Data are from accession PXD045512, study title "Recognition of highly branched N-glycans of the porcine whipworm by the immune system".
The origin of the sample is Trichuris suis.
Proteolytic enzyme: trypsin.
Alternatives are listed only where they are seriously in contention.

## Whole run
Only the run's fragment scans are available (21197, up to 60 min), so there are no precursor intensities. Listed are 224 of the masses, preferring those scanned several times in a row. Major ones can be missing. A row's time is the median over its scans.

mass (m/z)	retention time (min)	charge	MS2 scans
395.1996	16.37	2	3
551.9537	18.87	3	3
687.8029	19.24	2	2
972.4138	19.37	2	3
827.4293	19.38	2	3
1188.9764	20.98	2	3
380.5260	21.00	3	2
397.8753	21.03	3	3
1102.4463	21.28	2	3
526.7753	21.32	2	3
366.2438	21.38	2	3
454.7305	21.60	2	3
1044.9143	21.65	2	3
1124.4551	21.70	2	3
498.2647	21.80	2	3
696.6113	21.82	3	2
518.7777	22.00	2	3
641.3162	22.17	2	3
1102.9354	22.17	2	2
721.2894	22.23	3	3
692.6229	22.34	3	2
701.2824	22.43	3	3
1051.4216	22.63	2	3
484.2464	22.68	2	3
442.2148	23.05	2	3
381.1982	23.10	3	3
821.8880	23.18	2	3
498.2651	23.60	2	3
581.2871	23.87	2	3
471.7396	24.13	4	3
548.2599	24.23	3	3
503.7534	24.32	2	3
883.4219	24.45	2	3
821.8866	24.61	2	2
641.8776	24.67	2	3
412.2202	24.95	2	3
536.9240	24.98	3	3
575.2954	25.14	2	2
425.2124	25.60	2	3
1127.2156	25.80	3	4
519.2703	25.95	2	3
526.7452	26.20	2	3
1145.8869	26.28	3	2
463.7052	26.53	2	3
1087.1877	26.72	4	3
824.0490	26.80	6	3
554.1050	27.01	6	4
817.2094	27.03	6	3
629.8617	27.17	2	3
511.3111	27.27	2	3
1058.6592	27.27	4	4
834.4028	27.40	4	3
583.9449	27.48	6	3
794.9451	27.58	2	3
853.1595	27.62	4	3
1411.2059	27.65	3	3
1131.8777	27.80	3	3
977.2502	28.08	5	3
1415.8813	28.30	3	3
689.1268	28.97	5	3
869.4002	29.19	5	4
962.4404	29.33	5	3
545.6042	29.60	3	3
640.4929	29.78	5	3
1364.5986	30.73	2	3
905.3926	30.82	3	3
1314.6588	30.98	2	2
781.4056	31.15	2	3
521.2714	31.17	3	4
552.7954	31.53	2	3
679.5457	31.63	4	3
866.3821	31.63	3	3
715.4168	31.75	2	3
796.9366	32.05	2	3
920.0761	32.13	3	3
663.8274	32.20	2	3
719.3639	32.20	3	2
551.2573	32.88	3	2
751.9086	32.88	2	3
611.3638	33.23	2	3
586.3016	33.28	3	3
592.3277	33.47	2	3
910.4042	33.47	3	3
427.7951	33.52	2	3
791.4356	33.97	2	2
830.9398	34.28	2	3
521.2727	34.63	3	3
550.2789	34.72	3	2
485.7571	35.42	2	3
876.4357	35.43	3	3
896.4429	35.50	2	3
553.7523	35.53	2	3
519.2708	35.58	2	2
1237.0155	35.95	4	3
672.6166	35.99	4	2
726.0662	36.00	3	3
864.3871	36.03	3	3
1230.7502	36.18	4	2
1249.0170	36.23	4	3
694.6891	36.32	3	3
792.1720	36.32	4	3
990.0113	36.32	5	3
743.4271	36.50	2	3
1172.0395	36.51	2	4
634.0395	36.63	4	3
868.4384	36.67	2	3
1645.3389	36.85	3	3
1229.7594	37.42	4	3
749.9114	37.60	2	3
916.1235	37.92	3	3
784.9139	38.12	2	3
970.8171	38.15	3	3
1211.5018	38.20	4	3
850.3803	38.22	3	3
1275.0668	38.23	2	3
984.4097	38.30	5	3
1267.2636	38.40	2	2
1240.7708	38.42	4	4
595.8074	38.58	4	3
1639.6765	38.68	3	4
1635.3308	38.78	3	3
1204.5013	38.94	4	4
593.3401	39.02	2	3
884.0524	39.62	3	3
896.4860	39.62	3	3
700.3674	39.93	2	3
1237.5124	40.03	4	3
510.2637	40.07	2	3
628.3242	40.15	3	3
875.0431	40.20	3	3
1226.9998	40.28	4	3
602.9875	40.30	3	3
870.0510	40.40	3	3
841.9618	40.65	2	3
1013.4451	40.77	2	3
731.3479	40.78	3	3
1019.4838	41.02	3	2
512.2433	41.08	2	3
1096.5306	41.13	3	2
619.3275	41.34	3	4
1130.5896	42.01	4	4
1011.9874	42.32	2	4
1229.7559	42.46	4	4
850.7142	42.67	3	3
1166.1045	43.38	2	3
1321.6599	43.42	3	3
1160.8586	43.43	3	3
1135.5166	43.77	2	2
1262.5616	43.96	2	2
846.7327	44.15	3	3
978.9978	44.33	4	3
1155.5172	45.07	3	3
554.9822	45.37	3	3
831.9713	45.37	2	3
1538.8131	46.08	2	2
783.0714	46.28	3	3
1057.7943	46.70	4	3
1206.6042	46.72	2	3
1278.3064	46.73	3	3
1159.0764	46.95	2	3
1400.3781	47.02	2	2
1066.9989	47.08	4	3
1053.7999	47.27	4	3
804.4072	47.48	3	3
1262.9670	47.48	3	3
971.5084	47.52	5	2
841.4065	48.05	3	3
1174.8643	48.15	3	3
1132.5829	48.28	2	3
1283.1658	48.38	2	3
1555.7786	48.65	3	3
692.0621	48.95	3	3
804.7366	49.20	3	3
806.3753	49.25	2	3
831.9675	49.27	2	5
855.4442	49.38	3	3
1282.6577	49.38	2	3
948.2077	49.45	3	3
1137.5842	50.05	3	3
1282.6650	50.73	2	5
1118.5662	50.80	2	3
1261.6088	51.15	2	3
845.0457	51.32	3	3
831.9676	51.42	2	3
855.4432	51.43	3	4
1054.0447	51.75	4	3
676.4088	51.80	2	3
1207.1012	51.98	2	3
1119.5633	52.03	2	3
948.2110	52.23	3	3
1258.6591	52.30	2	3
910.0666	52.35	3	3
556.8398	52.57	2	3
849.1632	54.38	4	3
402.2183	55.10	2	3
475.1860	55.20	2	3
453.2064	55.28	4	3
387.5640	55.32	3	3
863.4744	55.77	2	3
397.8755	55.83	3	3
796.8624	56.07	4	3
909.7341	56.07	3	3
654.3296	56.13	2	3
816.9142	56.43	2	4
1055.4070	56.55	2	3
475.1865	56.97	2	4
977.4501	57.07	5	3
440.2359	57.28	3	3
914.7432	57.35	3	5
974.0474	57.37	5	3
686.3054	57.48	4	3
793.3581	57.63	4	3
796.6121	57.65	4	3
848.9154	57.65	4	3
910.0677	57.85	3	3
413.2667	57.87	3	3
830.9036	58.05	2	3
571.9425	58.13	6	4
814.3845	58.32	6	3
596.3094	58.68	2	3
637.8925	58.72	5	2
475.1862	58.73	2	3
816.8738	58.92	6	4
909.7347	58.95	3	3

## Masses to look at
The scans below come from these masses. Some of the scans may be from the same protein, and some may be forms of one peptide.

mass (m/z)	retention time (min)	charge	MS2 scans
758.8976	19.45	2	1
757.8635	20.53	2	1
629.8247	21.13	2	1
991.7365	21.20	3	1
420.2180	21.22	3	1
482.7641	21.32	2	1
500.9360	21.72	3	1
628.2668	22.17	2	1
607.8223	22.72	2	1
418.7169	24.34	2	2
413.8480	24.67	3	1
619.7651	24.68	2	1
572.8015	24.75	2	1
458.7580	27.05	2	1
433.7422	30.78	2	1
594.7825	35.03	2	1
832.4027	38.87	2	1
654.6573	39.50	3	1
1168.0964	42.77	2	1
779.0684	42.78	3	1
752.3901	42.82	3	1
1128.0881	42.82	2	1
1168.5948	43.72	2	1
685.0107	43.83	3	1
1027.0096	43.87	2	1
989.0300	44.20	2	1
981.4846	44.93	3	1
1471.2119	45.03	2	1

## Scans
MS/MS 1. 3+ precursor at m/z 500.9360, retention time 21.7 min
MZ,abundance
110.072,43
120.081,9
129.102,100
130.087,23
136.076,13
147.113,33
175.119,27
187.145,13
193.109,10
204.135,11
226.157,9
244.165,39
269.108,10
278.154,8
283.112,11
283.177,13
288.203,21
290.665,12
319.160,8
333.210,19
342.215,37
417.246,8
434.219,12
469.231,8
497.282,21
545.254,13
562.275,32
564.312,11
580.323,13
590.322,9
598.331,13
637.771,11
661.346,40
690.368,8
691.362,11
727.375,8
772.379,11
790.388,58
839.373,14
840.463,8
Candidate: RKPDTIEVQQMR
Reliability: very high
Ions assigned: 175.119 y1 | 290.665 b5-H2O++ | 434.219 y3 | 497.282 b4 | 545.254 y4-NH3 | 562.275 y4 | 580.323 b5-H2O | 598.331 b5 | 661.346 y5 | 772.379 y6-H2O | 790.388 y6 | 840.463 b7

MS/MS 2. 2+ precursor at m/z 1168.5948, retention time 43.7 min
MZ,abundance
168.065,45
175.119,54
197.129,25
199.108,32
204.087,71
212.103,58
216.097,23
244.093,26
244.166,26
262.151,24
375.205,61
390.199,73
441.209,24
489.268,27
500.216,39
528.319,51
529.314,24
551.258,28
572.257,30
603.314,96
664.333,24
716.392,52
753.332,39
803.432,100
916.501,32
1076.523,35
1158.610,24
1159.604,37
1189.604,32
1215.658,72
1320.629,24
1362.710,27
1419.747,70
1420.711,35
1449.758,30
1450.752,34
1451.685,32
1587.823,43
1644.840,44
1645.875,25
Candidate: ITFGGTDGPAGFGQ[Deamidated]LLSLGGVGGEK
Reliability: high
Ions assigned: 197.129 b2-H2O | 216.097 int GGT | 244.093 int GGE | 390.199 y4 | 489.268 y5 | 603.314 y7 | 716.392 y8 | 803.432 y9 | 916.501 y10 | 1159.604 precursor-H2O++ | 1215.658 y13 | 1362.710 y14 | 1419.747 y15 | 1587.823 y17 | 1644.840 y18

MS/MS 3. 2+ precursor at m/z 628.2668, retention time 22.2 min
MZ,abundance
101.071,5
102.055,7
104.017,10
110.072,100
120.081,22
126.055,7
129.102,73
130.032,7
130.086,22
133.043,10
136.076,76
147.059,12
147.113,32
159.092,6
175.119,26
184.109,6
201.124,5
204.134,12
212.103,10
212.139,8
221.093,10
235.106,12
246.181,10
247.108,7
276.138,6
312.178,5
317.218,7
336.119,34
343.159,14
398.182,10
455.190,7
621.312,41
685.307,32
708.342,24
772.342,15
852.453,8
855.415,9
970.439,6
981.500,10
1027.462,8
Candidate: YGDFSPEM[Oxidation]HR isolated at M+1
Reliability: high
Ions assigned: 102.055 imm(E) | 110.072 imm(H) | 120.081 imm(F) | 136.076 imm(Y) | 175.119 y1 | 221.093 b2 | 235.106 int FS | 312.178 y2 | 336.119 b3 | 343.159 y5++ | 621.312 y5-CH4SO | 685.307 y5 | 708.342 y6-CH4SO | 772.342 y6 | 855.415 y7-CH4SO | 970.439 y8-CH4SO | 1027.462 y9-CH4SO

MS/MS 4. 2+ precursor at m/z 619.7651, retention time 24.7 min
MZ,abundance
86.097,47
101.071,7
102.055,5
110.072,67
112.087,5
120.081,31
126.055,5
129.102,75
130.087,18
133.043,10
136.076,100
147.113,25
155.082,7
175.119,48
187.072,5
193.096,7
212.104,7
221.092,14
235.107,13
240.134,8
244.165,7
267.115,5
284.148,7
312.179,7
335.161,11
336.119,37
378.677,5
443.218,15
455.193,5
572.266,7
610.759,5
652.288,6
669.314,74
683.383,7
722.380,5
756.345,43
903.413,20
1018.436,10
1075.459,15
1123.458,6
Candidate: YGDFSPEMHR
Reliability: very high
Ions assigned: 102.055 imm(E) | 110.072 imm(H) | 112.087 imm(R-NH3) | 120.081 imm(F) | 136.076 imm(Y) | 175.119 y1 | 193.096 a2 | 221.092 b2 | 235.107 int FS | 312.179 y2 | 335.161 y5++ | 336.119 b3 | 378.677 y6++ | 443.218 y3 | 572.266 y4 | 610.759 precursor-H2O++ | 652.288 y5-NH3 | 669.314 y5 | 756.345 y6 | 903.413 y7 | 1018.436 y8 | 1075.459 y9

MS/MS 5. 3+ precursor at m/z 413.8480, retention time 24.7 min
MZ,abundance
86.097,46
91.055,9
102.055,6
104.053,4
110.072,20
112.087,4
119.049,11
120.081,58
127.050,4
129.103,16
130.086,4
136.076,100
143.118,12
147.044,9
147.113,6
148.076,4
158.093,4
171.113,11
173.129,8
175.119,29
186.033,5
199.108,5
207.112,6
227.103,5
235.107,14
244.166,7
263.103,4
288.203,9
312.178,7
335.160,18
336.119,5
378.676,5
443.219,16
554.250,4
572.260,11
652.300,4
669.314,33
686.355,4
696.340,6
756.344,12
Candidate: YGDFSPEMHR isolated at M+1
Reliability: very high
Ions assigned: 102.055 imm(E) | 104.053 imm(M) | 110.072 imm(H) | 112.087 imm(R-NH3) | 120.081 imm(F) | 136.076 imm(Y) | 158.093 y1-NH3 | 175.119 y1 | 199.108 int PE-CO | 207.112 int FS-CO | 227.103 int PE | 235.107 int FS | 263.103 int DF | 312.178 y2 | 335.160 y5++ | 336.119 b3 | 378.676 y6++ | 443.219 y3 | 554.250 y4-H2O | 572.260 y4 | 669.314 y5 | 756.344 y6

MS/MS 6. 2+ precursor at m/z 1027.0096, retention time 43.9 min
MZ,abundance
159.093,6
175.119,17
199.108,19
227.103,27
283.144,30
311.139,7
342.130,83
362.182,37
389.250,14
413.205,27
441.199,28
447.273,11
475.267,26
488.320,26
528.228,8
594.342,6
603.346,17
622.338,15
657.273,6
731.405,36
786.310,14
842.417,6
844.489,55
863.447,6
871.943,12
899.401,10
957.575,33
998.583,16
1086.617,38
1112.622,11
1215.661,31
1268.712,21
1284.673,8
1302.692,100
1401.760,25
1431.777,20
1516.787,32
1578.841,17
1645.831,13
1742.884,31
Candidate: FYPEDVSEEIIQDVTLR
Reliability: very high
Ions assigned: 175.119 y1 | 199.108 int PE-CO | 227.103 int PE | 283.144 a2 | 311.139 b2 | 342.130 int PED | 389.250 y3 | 441.199 int PEDV | 488.320 y4 | 528.228 int PEDVS | 603.346 y5 | 657.273 int PEDVSE | 731.405 y6 | 844.489 y7 | 871.943 y15++ | 957.575 y8 | 1086.617 y9 | 1215.661 y10 | 1284.673 y11-H2O | 1302.692 y11 | 1401.760 y12 | 1516.787 y13 | 1645.831 y14 | 1742.884 y15

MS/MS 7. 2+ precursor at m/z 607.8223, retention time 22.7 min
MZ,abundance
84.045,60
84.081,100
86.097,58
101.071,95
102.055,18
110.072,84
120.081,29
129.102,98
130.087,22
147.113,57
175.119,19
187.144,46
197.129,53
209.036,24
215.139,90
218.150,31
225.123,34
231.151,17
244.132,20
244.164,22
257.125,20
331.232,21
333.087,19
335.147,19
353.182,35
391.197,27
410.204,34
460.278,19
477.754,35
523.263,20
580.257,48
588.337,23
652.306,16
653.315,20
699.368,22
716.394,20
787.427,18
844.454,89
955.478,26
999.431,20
Candidate: ELQGAQQELAK
Reliability: very high
Ions assigned: 84.045 imm(E-H2O) | 84.081 imm(K-NH3) | 86.097 imm(L/I) | 101.071 imm(Q) | 102.055 a1 | 129.102 y1-H2O | 130.087 y1-NH3 | 147.113 y1 | 215.139 a2 | 218.150 y2 | 225.123 b2-H2O | 257.125 int QQ | 331.232 y3 | 353.182 b3-H2O | 410.204 b4-H2O | 460.278 y4 | 477.754 y9-H2O++ | 588.337 y5 | 699.368 y6-NH3 | 716.394 y6 | 787.427 y7 | 844.454 y8 | 955.478 y9-NH3

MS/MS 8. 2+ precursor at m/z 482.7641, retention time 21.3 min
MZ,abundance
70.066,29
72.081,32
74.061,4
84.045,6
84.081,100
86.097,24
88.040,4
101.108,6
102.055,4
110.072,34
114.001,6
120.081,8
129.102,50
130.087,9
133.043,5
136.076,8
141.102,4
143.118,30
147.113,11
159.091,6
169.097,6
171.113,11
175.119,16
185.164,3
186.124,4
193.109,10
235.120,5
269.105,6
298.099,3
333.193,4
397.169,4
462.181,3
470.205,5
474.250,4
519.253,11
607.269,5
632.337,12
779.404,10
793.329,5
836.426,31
Candidate: KGFLTNER
Reliability: very high
Ions assigned: 74.061 imm(T) | 84.045 imm(E-H2O) | 84.081 imm(K-NH3) | 86.097 imm(L/I) | 101.108 a1 | 102.055 imm(E) | 120.081 imm(F) | 169.097 b2-NH3 | 175.119 y1 | 186.124 b2 | 333.193 b3 | 474.250 precursor-NH3++ | 519.253 y4 | 632.337 y5 | 779.404 y6 | 836.426 y7

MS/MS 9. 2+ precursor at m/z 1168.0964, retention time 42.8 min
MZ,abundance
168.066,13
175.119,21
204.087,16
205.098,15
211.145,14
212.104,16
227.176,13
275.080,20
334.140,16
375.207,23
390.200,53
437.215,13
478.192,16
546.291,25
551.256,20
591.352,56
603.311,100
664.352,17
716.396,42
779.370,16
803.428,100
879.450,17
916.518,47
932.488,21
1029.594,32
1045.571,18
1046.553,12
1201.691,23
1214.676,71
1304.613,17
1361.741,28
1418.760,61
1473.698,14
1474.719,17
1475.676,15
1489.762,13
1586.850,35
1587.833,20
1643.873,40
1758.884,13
Against scan 2, the neutral mass is about 1.00 Da lighter. The peaks in common include scan 2's y4, y7, y8, y9 and y10. Shifted by that mass: that scan's y13 to 1214.676, y14 to 1361.741, y15 to 1418.760, y17 to 1586.850, y18 to 1643.873.
Candidate: ITFGGTDGPAGFGQLLSLGGVGGEK
Reliability: very high
Ions assigned: 205.098 int FG | 227.176 int LL | 390.200 y4 | 546.291 y6 | 603.311 y7 | 716.396 y8 | 803.428 y9 | 916.518 y10 | 1029.594 y11 | 1214.676 y13 | 1361.741 y14 | 1418.760 y15 | 1586.850 y17 | 1643.873 y18 | 1758.884 y19

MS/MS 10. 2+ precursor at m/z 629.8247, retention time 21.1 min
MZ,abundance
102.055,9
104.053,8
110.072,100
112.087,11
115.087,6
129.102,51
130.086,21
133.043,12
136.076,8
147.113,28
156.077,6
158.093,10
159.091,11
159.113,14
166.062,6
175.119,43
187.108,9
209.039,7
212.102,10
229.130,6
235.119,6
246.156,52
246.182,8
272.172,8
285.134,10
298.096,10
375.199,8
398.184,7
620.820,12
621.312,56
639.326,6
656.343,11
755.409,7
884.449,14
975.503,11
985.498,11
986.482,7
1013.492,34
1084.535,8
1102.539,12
Candidate: RLQEEVEEAR
Reliability: very high
Ions assigned: 102.055 imm(E) | 112.087 imm(R-NH3) | 158.093 y1-NH3 | 175.119 y1 | 229.130 y2-NH3 | 246.156 y2 | 375.199 y3 | 620.820 precursor-H2O++ | 621.312 precursor-NH3++ | 656.343 b5 | 755.409 b6 | 884.449 b7 | 985.498 a8 | 1013.492 b8 | 1084.535 b9 | 1102.539 y9

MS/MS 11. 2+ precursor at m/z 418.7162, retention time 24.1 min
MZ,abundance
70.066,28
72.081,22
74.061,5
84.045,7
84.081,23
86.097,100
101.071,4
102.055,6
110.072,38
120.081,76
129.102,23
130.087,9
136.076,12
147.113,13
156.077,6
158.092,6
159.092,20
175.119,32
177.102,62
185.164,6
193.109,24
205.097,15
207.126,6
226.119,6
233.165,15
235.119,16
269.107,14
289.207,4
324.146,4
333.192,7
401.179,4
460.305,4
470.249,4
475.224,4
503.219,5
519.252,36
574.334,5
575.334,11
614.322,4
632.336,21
Candidate: GFLTNER
Reliability: low
Ions assigned: 74.061 imm(T) | 84.045 imm(E-H2O) | 86.097 imm(L/I) | 102.055 imm(E) | 120.081 imm(F) | 158.092 y1-NH3 | 175.119 y1 | 177.102 a2 | 205.097 b2 | 401.179 y3-NH3 | 519.252 y4 | 614.322 y5-H2O | 632.336 y5

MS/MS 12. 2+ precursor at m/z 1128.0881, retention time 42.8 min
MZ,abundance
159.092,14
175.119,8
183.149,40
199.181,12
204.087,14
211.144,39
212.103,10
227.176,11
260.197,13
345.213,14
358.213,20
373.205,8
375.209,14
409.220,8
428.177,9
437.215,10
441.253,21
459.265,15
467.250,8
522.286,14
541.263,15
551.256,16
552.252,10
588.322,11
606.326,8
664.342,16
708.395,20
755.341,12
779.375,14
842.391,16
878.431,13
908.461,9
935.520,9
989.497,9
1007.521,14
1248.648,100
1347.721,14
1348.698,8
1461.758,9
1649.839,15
Candidate: PIFTFSTNVPSENISVDFLK
Reliability: very high
Ions assigned: 183.149 a2 | 211.144 b2 | 260.197 y2 | 358.213 b3 | 428.177 int PSEN | 441.253 b4-H2O | 459.265 b4 | 541.263 int PSENI | 588.322 b5-H2O | 606.326 b5 | 708.395 y6 | 908.461 b8 | 935.520 y8 | 1007.521 b9 | 1248.648 y11 | 1347.721 y12 | 1461.758 y13 | 1649.839 y15

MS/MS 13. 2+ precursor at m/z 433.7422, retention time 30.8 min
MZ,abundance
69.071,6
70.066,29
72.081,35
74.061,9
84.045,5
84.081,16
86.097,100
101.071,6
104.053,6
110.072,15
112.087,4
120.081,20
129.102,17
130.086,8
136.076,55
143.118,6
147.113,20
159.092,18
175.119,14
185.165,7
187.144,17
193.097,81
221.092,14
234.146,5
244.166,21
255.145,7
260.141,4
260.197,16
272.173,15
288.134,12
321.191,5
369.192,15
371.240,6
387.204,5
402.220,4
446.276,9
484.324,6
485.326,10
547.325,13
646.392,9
Candidate: GYVTWLK
Reliability: very high
Ions assigned: 72.081 imm(V) | 74.061 imm(T) | 84.081 imm(K-NH3) | 86.097 imm(L/I) | 129.102 y1-H2O | 130.086 y1-NH3 | 136.076 imm(Y) | 147.113 y1 | 159.092 imm(W) | 193.097 a2 | 221.092 b2 | 260.141 int TW-CO | 260.197 y2 | 288.134 int TW | 369.192 int VTW-H2O | 387.204 int VTW | 446.276 y3 | 547.325 y4 | 646.392 y5

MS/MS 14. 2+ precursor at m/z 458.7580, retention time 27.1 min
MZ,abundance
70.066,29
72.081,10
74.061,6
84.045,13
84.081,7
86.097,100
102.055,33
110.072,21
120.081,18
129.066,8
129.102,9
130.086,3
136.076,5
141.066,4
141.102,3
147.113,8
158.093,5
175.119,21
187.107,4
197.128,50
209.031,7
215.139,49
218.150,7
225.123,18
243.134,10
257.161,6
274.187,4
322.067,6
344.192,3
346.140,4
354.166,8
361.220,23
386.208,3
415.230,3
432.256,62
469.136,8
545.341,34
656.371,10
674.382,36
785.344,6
Candidate: ELEIASVR
Reliability: very high
Ions assigned: 72.081 imm(V) | 84.045 imm(E-H2O) | 86.097 imm(L/I) | 102.055 a1 | 158.093 y1-NH3 | 175.119 y1 | 187.107 int SV | 215.139 a2 | 225.123 b2-H2O | 243.134 b2 | 257.161 y2-NH3 | 274.187 y2 | 344.192 y3-NH3 | 354.166 b3-H2O | 361.220 y3 | 415.230 y4-NH3 | 432.256 y4 | 545.341 y5 | 656.371 y6-H2O | 674.382 y6

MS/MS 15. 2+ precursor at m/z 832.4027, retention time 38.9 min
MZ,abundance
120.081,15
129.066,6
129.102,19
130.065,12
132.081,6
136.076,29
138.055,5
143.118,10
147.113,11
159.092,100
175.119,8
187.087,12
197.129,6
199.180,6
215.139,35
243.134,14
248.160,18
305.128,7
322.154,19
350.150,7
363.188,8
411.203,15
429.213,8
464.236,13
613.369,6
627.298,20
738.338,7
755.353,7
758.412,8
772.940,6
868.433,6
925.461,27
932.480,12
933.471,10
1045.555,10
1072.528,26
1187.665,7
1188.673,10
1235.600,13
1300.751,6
Candidate: EIWYFGLQYTDTK
Reliability: very high
Ions assigned: 120.081 imm(F) | 129.102 y1-H2O | 136.076 imm(Y) | 147.113 y1 | 159.092 imm(W) | 215.139 a2 | 243.134 b2 | 248.160 y2 | 322.154 int WY-CO | 350.150 int WY | 363.188 y3 | 411.203 b3-H2O | 429.213 b3 | 464.236 y4 | 627.298 y5 | 738.338 y6-NH3 | 755.353 y6 | 868.433 y7 | 925.461 y8 | 1072.528 y9 | 1235.600 y10

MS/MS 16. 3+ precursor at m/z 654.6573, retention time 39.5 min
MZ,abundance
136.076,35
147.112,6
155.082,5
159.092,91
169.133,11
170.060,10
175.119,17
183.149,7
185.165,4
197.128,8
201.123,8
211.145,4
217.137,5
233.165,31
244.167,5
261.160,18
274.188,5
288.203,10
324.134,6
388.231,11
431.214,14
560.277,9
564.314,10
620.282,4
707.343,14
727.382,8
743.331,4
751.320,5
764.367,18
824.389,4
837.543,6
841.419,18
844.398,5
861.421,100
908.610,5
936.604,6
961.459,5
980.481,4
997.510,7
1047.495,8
Candidate: IAQDLEMYGVNYFEIR isolated at M+1
Reliability: high
Ions assigned: 136.076 imm(Y) | 175.119 y1 | 288.203 y2 | 564.314 y4 | 727.382 y5 | 824.389 y6-NH3 | 841.419 y6 | 980.481 y8-NH3 | 997.510 y8

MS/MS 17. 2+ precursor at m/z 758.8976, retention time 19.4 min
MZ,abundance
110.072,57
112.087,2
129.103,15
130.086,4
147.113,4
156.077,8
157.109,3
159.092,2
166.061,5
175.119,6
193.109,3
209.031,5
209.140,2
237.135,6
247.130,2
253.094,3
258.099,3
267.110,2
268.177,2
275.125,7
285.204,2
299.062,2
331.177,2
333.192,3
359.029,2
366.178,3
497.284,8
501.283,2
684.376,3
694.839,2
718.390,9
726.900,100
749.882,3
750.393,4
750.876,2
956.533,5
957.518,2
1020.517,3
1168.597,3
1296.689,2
Candidate: RKPDTIEVQQM[Oxidation]R
Reliability: high
Ions assigned: 112.087 imm(R-NH3) | 157.109 y1-H2O | 175.119 y1 | 268.177 b2-NH3 | 285.204 b2 | 497.284 b4 | 726.900 precursor-CH4SO++ | 749.882 precursor-H2O++ | 750.393 precursor-NH3++ | 1020.517 y8 | 1168.597 y10-CH4SO | 1296.689 y11-CH4SO

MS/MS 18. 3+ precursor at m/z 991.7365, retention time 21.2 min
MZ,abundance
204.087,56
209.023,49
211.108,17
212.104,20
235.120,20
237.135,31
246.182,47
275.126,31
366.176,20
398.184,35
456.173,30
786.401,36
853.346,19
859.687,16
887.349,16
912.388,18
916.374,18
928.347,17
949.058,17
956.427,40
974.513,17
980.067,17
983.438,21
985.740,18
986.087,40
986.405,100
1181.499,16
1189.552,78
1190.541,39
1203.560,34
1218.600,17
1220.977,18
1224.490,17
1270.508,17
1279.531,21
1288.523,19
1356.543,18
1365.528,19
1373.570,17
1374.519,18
Candidate: no reliable match

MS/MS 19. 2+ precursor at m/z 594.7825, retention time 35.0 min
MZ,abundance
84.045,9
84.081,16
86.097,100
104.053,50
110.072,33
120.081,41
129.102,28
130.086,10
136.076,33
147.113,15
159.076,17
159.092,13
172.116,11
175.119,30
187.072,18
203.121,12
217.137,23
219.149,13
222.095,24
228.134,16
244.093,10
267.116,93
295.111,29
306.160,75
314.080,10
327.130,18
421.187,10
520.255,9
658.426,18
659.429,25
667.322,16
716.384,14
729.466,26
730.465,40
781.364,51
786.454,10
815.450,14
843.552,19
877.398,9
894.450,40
Candidate: MYINFVDMR
Reliability: very high
Ions assigned: 86.097 imm(L/I) | 104.053 imm(M) | 120.081 imm(F) | 136.076 imm(Y) | 175.119 y1 | 228.134 int IN | 267.116 a2 | 295.111 b2 | 306.160 y2 | 421.187 y3 | 520.255 y4 | 667.322 y5 | 781.364 y6 | 894.450 y7

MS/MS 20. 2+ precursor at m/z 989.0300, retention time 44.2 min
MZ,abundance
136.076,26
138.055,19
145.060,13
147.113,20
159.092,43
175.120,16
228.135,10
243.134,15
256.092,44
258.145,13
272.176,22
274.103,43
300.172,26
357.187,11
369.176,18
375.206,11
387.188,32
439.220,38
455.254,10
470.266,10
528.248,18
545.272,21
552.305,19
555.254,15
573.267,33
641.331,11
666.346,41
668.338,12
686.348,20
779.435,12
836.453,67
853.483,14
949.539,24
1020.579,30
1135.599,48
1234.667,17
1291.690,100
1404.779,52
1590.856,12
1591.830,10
Candidate: GSELWLGVDALGLNIYEK
Reliability: high
Ions assigned: 136.076 imm(Y) | 145.060 b2 | 147.113 y1 | 159.092 imm(W) | 228.135 int LN | 243.134 int EL | 256.092 b3-H2O | 258.145 y2-H2O | 272.176 int LW-CO | 274.103 b3 | 300.172 int LW | 369.176 b4-H2O | 387.188 b4 | 439.220 y3 | 545.272 a5 | 552.305 y4 | 555.254 b5-H2O | 573.267 b5 | 666.346 y5 | 668.338 b6-H2O | 686.348 b6 | 779.435 y6 | 836.453 y7 | 949.539 y8 | 1020.579 y9 | 1135.599 y10 | 1234.667 y11 | 1291.690 y12 | 1404.779 y13 | 1590.856 y14

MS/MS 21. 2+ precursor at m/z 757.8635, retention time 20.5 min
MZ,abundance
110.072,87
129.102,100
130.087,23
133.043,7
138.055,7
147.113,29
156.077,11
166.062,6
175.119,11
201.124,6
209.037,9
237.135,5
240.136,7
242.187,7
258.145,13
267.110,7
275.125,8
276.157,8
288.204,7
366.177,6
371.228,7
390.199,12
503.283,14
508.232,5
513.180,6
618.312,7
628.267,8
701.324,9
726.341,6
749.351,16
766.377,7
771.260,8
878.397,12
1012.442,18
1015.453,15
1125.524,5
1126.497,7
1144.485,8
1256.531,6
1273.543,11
Candidate: LKEEHEMDINEK
Reliability: very high
Ions assigned: 110.072 imm(H) | 129.102 y1-H2O | 130.087 y1-NH3 | 147.113 y1 | 242.187 b2 | 258.145 y2-H2O | 267.110 int EH | 276.157 y2 | 366.177 y6-H2O++ | 371.228 b3 | 390.199 y3 | 503.283 y4 | 508.232 y8++ | 513.180 int HEMD | 618.312 y5 | 628.267 y10-H2O++ | 701.324 y11++ | 749.351 y6 | 766.377 b6 | 878.397 y7 | 1012.442 b8 | 1015.453 y8 | 1125.524 b9 | 1126.497 y9-H2O | 1144.485 y9 | 1256.531 y10-NH3 | 1273.543 y10

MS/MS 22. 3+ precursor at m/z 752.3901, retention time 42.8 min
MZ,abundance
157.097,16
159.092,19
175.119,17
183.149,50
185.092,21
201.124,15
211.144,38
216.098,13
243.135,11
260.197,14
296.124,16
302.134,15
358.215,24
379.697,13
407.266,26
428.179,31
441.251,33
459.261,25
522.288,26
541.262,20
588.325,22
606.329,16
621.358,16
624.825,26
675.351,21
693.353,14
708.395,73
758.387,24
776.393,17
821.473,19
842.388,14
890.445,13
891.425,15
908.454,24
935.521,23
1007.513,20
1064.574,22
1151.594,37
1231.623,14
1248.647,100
The same neutral mass as scan 12, at another charge and at about the same time. The peaks in common include that scan's b4, b5, b8, b9, y2, y6, y8 and y11.
Candidate: PIFTFSTNVPSENISVDFLK
Reliability: very high
Ions assigned: 157.097 int PS-CO | 183.149 a2 | 185.092 int PS | 201.124 int IS | 211.144 b2 | 216.098 int TN | 260.197 y2 | 302.134 int SVD | 358.215 b3 | 407.266 y3 | 428.179 int PSEN | 441.251 b4-H2O | 459.261 b4 | 522.288 y4 | 541.262 int PSENI | 588.325 b5-H2O | 606.329 b5 | 621.358 y5 | 624.825 y11++ | 675.351 b6-H2O | 693.353 b6 | 708.395 y6 | 776.393 b7-H2O | 821.473 y7 | 890.445 b8-H2O | 891.425 b8-NH3 | 908.454 b8 | 935.521 y8 | 1007.513 b9 | 1064.574 y9 | 1151.594 y10 | 1231.623 y11-NH3 | 1248.647 y11

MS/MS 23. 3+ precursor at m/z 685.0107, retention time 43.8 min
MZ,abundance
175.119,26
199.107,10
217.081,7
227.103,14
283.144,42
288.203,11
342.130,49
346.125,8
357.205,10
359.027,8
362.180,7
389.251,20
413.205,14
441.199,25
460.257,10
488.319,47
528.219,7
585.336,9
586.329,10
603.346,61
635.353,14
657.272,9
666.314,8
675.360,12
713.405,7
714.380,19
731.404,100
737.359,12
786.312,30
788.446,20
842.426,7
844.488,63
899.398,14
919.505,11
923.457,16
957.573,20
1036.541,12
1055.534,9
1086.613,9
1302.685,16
Same neutral mass as scan 6, in a different charge state and at about the same time. Recurring here: scan 6's y3, y4, y5, y6, y7, y8, y9 and y11.
Candidate: FYPEDVSEEIIQDVTLR
Reliability: very high
Ions assigned: 175.119 y1 | 199.107 int PE-CO | 217.081 int SE | 227.103 int PE | 283.144 a2 | 288.203 y2 | 342.130 int PED | 346.125 int SEE | 357.205 y6-H2O++ | 389.251 y3 | 441.199 int PEDV | 488.319 y4 | 585.336 y5-H2O | 603.346 y5 | 657.272 int PEDVSE | 714.380 y6-NH3 | 731.404 y6 | 844.488 y7 | 957.573 y8 | 1086.613 y9 | 1302.685 y11

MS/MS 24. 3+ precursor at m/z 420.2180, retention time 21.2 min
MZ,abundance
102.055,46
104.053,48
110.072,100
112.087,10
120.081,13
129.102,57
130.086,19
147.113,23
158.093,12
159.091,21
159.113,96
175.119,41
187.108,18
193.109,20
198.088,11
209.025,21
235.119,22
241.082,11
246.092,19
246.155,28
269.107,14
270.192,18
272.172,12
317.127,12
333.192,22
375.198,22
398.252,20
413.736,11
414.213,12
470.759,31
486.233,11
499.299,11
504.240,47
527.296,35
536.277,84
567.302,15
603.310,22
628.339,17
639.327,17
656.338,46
Same neutral mass as scan 10, at another charge and at about the same time. Recurring here: that scan's b5, y1, y2 and y3.
Candidate: RLQEEVEEAR
Reliability: very high
Ions assigned: 102.055 imm(E) | 112.087 imm(R-NH3) | 158.093 y1-NH3 | 175.119 y1 | 246.155 y2 | 270.192 b2 | 375.198 y3 | 398.252 b3 | 414.213 precursor-H2O+++ | 486.233 y4-H2O | 499.299 a4 | 504.240 y4 | 527.296 b4 | 603.310 y5 | 628.339 a5 | 656.338 b5

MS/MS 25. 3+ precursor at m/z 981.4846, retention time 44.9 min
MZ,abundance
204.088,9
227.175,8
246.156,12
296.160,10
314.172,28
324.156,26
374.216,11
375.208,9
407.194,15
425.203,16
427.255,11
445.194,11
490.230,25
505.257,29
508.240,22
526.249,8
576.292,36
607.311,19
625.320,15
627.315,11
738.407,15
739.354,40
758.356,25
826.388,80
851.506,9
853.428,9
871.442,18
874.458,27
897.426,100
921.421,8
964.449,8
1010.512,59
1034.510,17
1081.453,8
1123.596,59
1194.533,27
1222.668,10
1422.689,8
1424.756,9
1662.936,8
Candidate: EAILSDEIYC[Carbamidomethyl]PPETTVLLASYAMQAR isolated at M+1
Reliability: very high
Ions assigned: 227.175 int IL | 246.156 y2 | 296.160 b3-H2O | 314.172 b3 | 324.156 int PPE | 374.216 y3 | 425.203 int PPET | 427.255 b4 | 445.194 int LSDE | 505.257 y4 | 526.249 int PPETT | 576.292 y5 | 625.320 int PPETTV | 739.354 y6 | 758.356 b7 | 826.388 y7 | 853.428 b8-H2O | 871.442 b8 | 874.458 y16++ | 897.426 y8 | 1010.512 y9 | 1034.510 b9 | 1123.596 y10 | 1194.533 b10 | 1222.668 y11 | 1424.756 y13

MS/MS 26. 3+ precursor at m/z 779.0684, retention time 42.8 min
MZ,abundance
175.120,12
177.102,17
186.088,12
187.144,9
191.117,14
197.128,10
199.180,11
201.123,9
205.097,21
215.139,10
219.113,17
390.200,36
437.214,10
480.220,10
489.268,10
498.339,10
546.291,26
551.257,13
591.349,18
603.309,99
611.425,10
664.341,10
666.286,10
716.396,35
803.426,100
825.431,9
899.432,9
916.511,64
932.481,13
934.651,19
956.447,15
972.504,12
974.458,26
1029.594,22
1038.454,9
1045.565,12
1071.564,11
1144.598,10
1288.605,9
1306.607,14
Same neutral mass as scan 9, in a different charge state and at about the same time. Shared peaks include scan 9's y4, y6, y7, y8, y9, y10 and y11.
Candidate: ITFGGTDGPAGFGQLLSLGGVGGEK
Reliability: high
Ions assigned: 177.102 int FG-CO | 186.088 int GQ | 187.144 a2 | 197.128 b2-H2O | 201.123 int LS | 205.097 int FG | 215.139 b2 | 390.200 y4 | 489.268 y5 | 546.291 y6 | 603.309 y7 | 716.396 y8 | 803.426 y9 | 899.432 b10-H2O | 916.511 y10 | 956.447 b11-H2O | 974.458 b11 | 1029.594 y11 | 1288.605 b14-H2O | 1306.607 b14

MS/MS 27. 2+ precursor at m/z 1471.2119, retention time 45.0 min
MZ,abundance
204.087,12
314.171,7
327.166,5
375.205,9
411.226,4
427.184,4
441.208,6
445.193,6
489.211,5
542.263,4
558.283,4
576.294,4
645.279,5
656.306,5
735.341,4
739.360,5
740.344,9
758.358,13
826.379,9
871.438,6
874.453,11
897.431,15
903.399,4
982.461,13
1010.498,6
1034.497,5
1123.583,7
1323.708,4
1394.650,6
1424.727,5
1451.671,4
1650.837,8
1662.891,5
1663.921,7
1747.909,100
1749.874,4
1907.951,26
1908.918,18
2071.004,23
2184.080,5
Candidate: EAILSDEIYC[Carbamidomethyl]PPETTVLLASYAMQAR
Reliability: high
Ions assigned: 314.171 b3 | 445.193 int LSDE | 576.294 y5 | 739.360 y6 | 740.344 b7-H2O | 758.358 b7 | 826.379 y7 | 871.438 b8 | 874.453 y16++ | 897.431 y8 | 1010.498 y9 | 1034.497 b9 | 1123.583 y10 | 1323.708 y12 | 1650.837 y15 | 1747.909 y16 | 1907.951 y17 | 2071.004 y18 | 2184.080 y19

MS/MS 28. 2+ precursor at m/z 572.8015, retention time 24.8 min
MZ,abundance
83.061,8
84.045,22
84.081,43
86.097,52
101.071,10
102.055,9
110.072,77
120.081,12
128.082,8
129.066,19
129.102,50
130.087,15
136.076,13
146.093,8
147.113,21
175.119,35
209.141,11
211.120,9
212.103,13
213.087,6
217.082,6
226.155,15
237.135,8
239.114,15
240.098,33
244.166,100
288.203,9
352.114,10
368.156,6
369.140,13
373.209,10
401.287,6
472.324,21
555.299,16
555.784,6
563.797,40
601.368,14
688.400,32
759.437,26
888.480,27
Candidate: QQEASEALLR
Reliability: very high
Ions assigned: 84.045 imm(E-H2O) | 86.097 imm(L/I) | 101.071 a1 | 102.055 imm(E) | 175.119 y1 | 239.114 b2-H2O | 240.098 b2-NH3 | 288.203 y2 | 368.156 b3-H2O | 369.140 b3-NH3 | 401.287 y3 | 472.324 y4 | 563.797 precursor-H2O++ | 601.368 y5 | 688.400 y6 | 759.437 y7 | 888.480 y8

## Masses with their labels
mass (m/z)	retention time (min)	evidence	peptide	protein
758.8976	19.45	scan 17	RKPDTIEVQQM[Oxidation]R	Moesin/ezrin/radixin homolog 1 (A0A085NSY6)
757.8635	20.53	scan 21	LKEEHEMDINEK	Moesin/ezrin/radixin homolog 1 (A0A085NSY6)
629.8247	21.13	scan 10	RLQEEVEEAR	Moesin/ezrin/radixin homolog 1 (A0A085NSY6)
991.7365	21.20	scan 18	unlabelled	-
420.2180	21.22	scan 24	RLQEEVEEAR	Moesin/ezrin/radixin homolog 1 (A0A085NSY6)
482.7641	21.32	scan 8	KGFLTNER	Moesin/ezrin/radixin homolog 1 (A0A085NSY6)
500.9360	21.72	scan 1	RKPDTIEVQQMR	Moesin/ezrin/radixin homolog 1 (A0A085NSY6)
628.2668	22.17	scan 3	YGDFSPEM[Oxidation]HR isolated at M+1	Moesin/ezrin/radixin homolog 1 (A0A085NSY6)
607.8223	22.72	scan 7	ELQGAQQELAK	Moesin/ezrin/radixin homolog 1 (A0A085NSY6)
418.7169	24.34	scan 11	GFLTNER (only a guess)	Moesin/ezrin/radixin homolog 1 (A0A085NSY6), if the peptide is right
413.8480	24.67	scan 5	YGDFSPEMHR isolated at M+1	Moesin/ezrin/radixin homolog 1 (A0A085NSY6)
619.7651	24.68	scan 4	YGDFSPEMHR	Moesin/ezrin/radixin homolog 1 (A0A085NSY6)
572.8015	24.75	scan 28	QQEASEALLR	Moesin/ezrin/radixin homolog 1 (A0A085NSY6)
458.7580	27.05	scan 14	ELEIASVR	Moesin/ezrin/radixin homolog 1 (A0A085NSY6)
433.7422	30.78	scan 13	GYVTWLK	Moesin/ezrin/radixin homolog 1 (A0A085NSY6)
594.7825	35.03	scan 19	MYINFVDMR	L-dopachrome isomerase (A0A085LY77)
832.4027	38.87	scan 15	EIWYFGLQYTDTK	Moesin/ezrin/radixin homolog 1 (A0A085NSY6)
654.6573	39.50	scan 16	IAQDLEMYGVNYFEIR isolated at M+1	Moesin/ezrin/radixin homolog 1 (A0A085NSY6)
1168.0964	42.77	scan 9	ITFGGTDGPAGFGQLLSLGGVGGEK	L-dopachrome isomerase (A0A085LY77)
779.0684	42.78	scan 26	ITFGGTDGPAGFGQLLSLGGVGGEK	L-dopachrome isomerase (A0A085LY77)
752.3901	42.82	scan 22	PIFTFSTNVPSENISVDFLK	L-dopachrome isomerase (A0A085LY77)
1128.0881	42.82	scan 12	PIFTFSTNVPSENISVDFLK	L-dopachrome isomerase (A0A085LY77)
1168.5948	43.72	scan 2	ITFGGTDGPAGFGQ[Deamidated]LLSLGGVGGEK	L-dopachrome isomerase (A0A085LY77)
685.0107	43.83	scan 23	FYPEDVSEEIIQDVTLR	Moesin/ezrin/radixin homolog 1 (A0A085NSY6)
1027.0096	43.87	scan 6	FYPEDVSEEIIQDVTLR	Moesin/ezrin/radixin homolog 1 (A0A085NSY6)
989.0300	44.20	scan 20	GSELWLGVDALGLNIYEK	Moesin/ezrin/radixin homolog 1 (A0A085NSY6)
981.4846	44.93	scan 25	EAILSDEIYC[Carbamidomethyl]PPETTVLLASYAMQAR isolated at M+1	Moesin/ezrin/radixin homolog 1 (A0A085NSY6)
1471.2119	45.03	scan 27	EAILSDEIYC[Carbamidomethyl]PPETTVLLASYAMQAR	Moesin/ezrin/radixin homolog 1 (A0A085NSY6)

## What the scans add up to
- Scans 1, 3, 4, 5, 6, 7, 8, 10, 13, 14, 15, 16, 17, 20, 21, 23, 24, 25, 27 and 28: 14 peptides of Moesin/ezrin/radixin homolog 1 (M514_03981, A0A085NSY6). These scans cover residues 261-280, 304-320, 328-371, 414-429, 433-450, 515-526, 617-627, 639-650, 661-668, 680-689 and 692-701 of its 912 residues. Scan 11 may belong here too.
- Scans 2, 9, 12, 19, 22 and 26: 3 peptides of L-dopachrome isomerase (M513_09137, A0A085LY77). These scans cover residues 230-249, 276-300 and 323-331 of its 574 residues.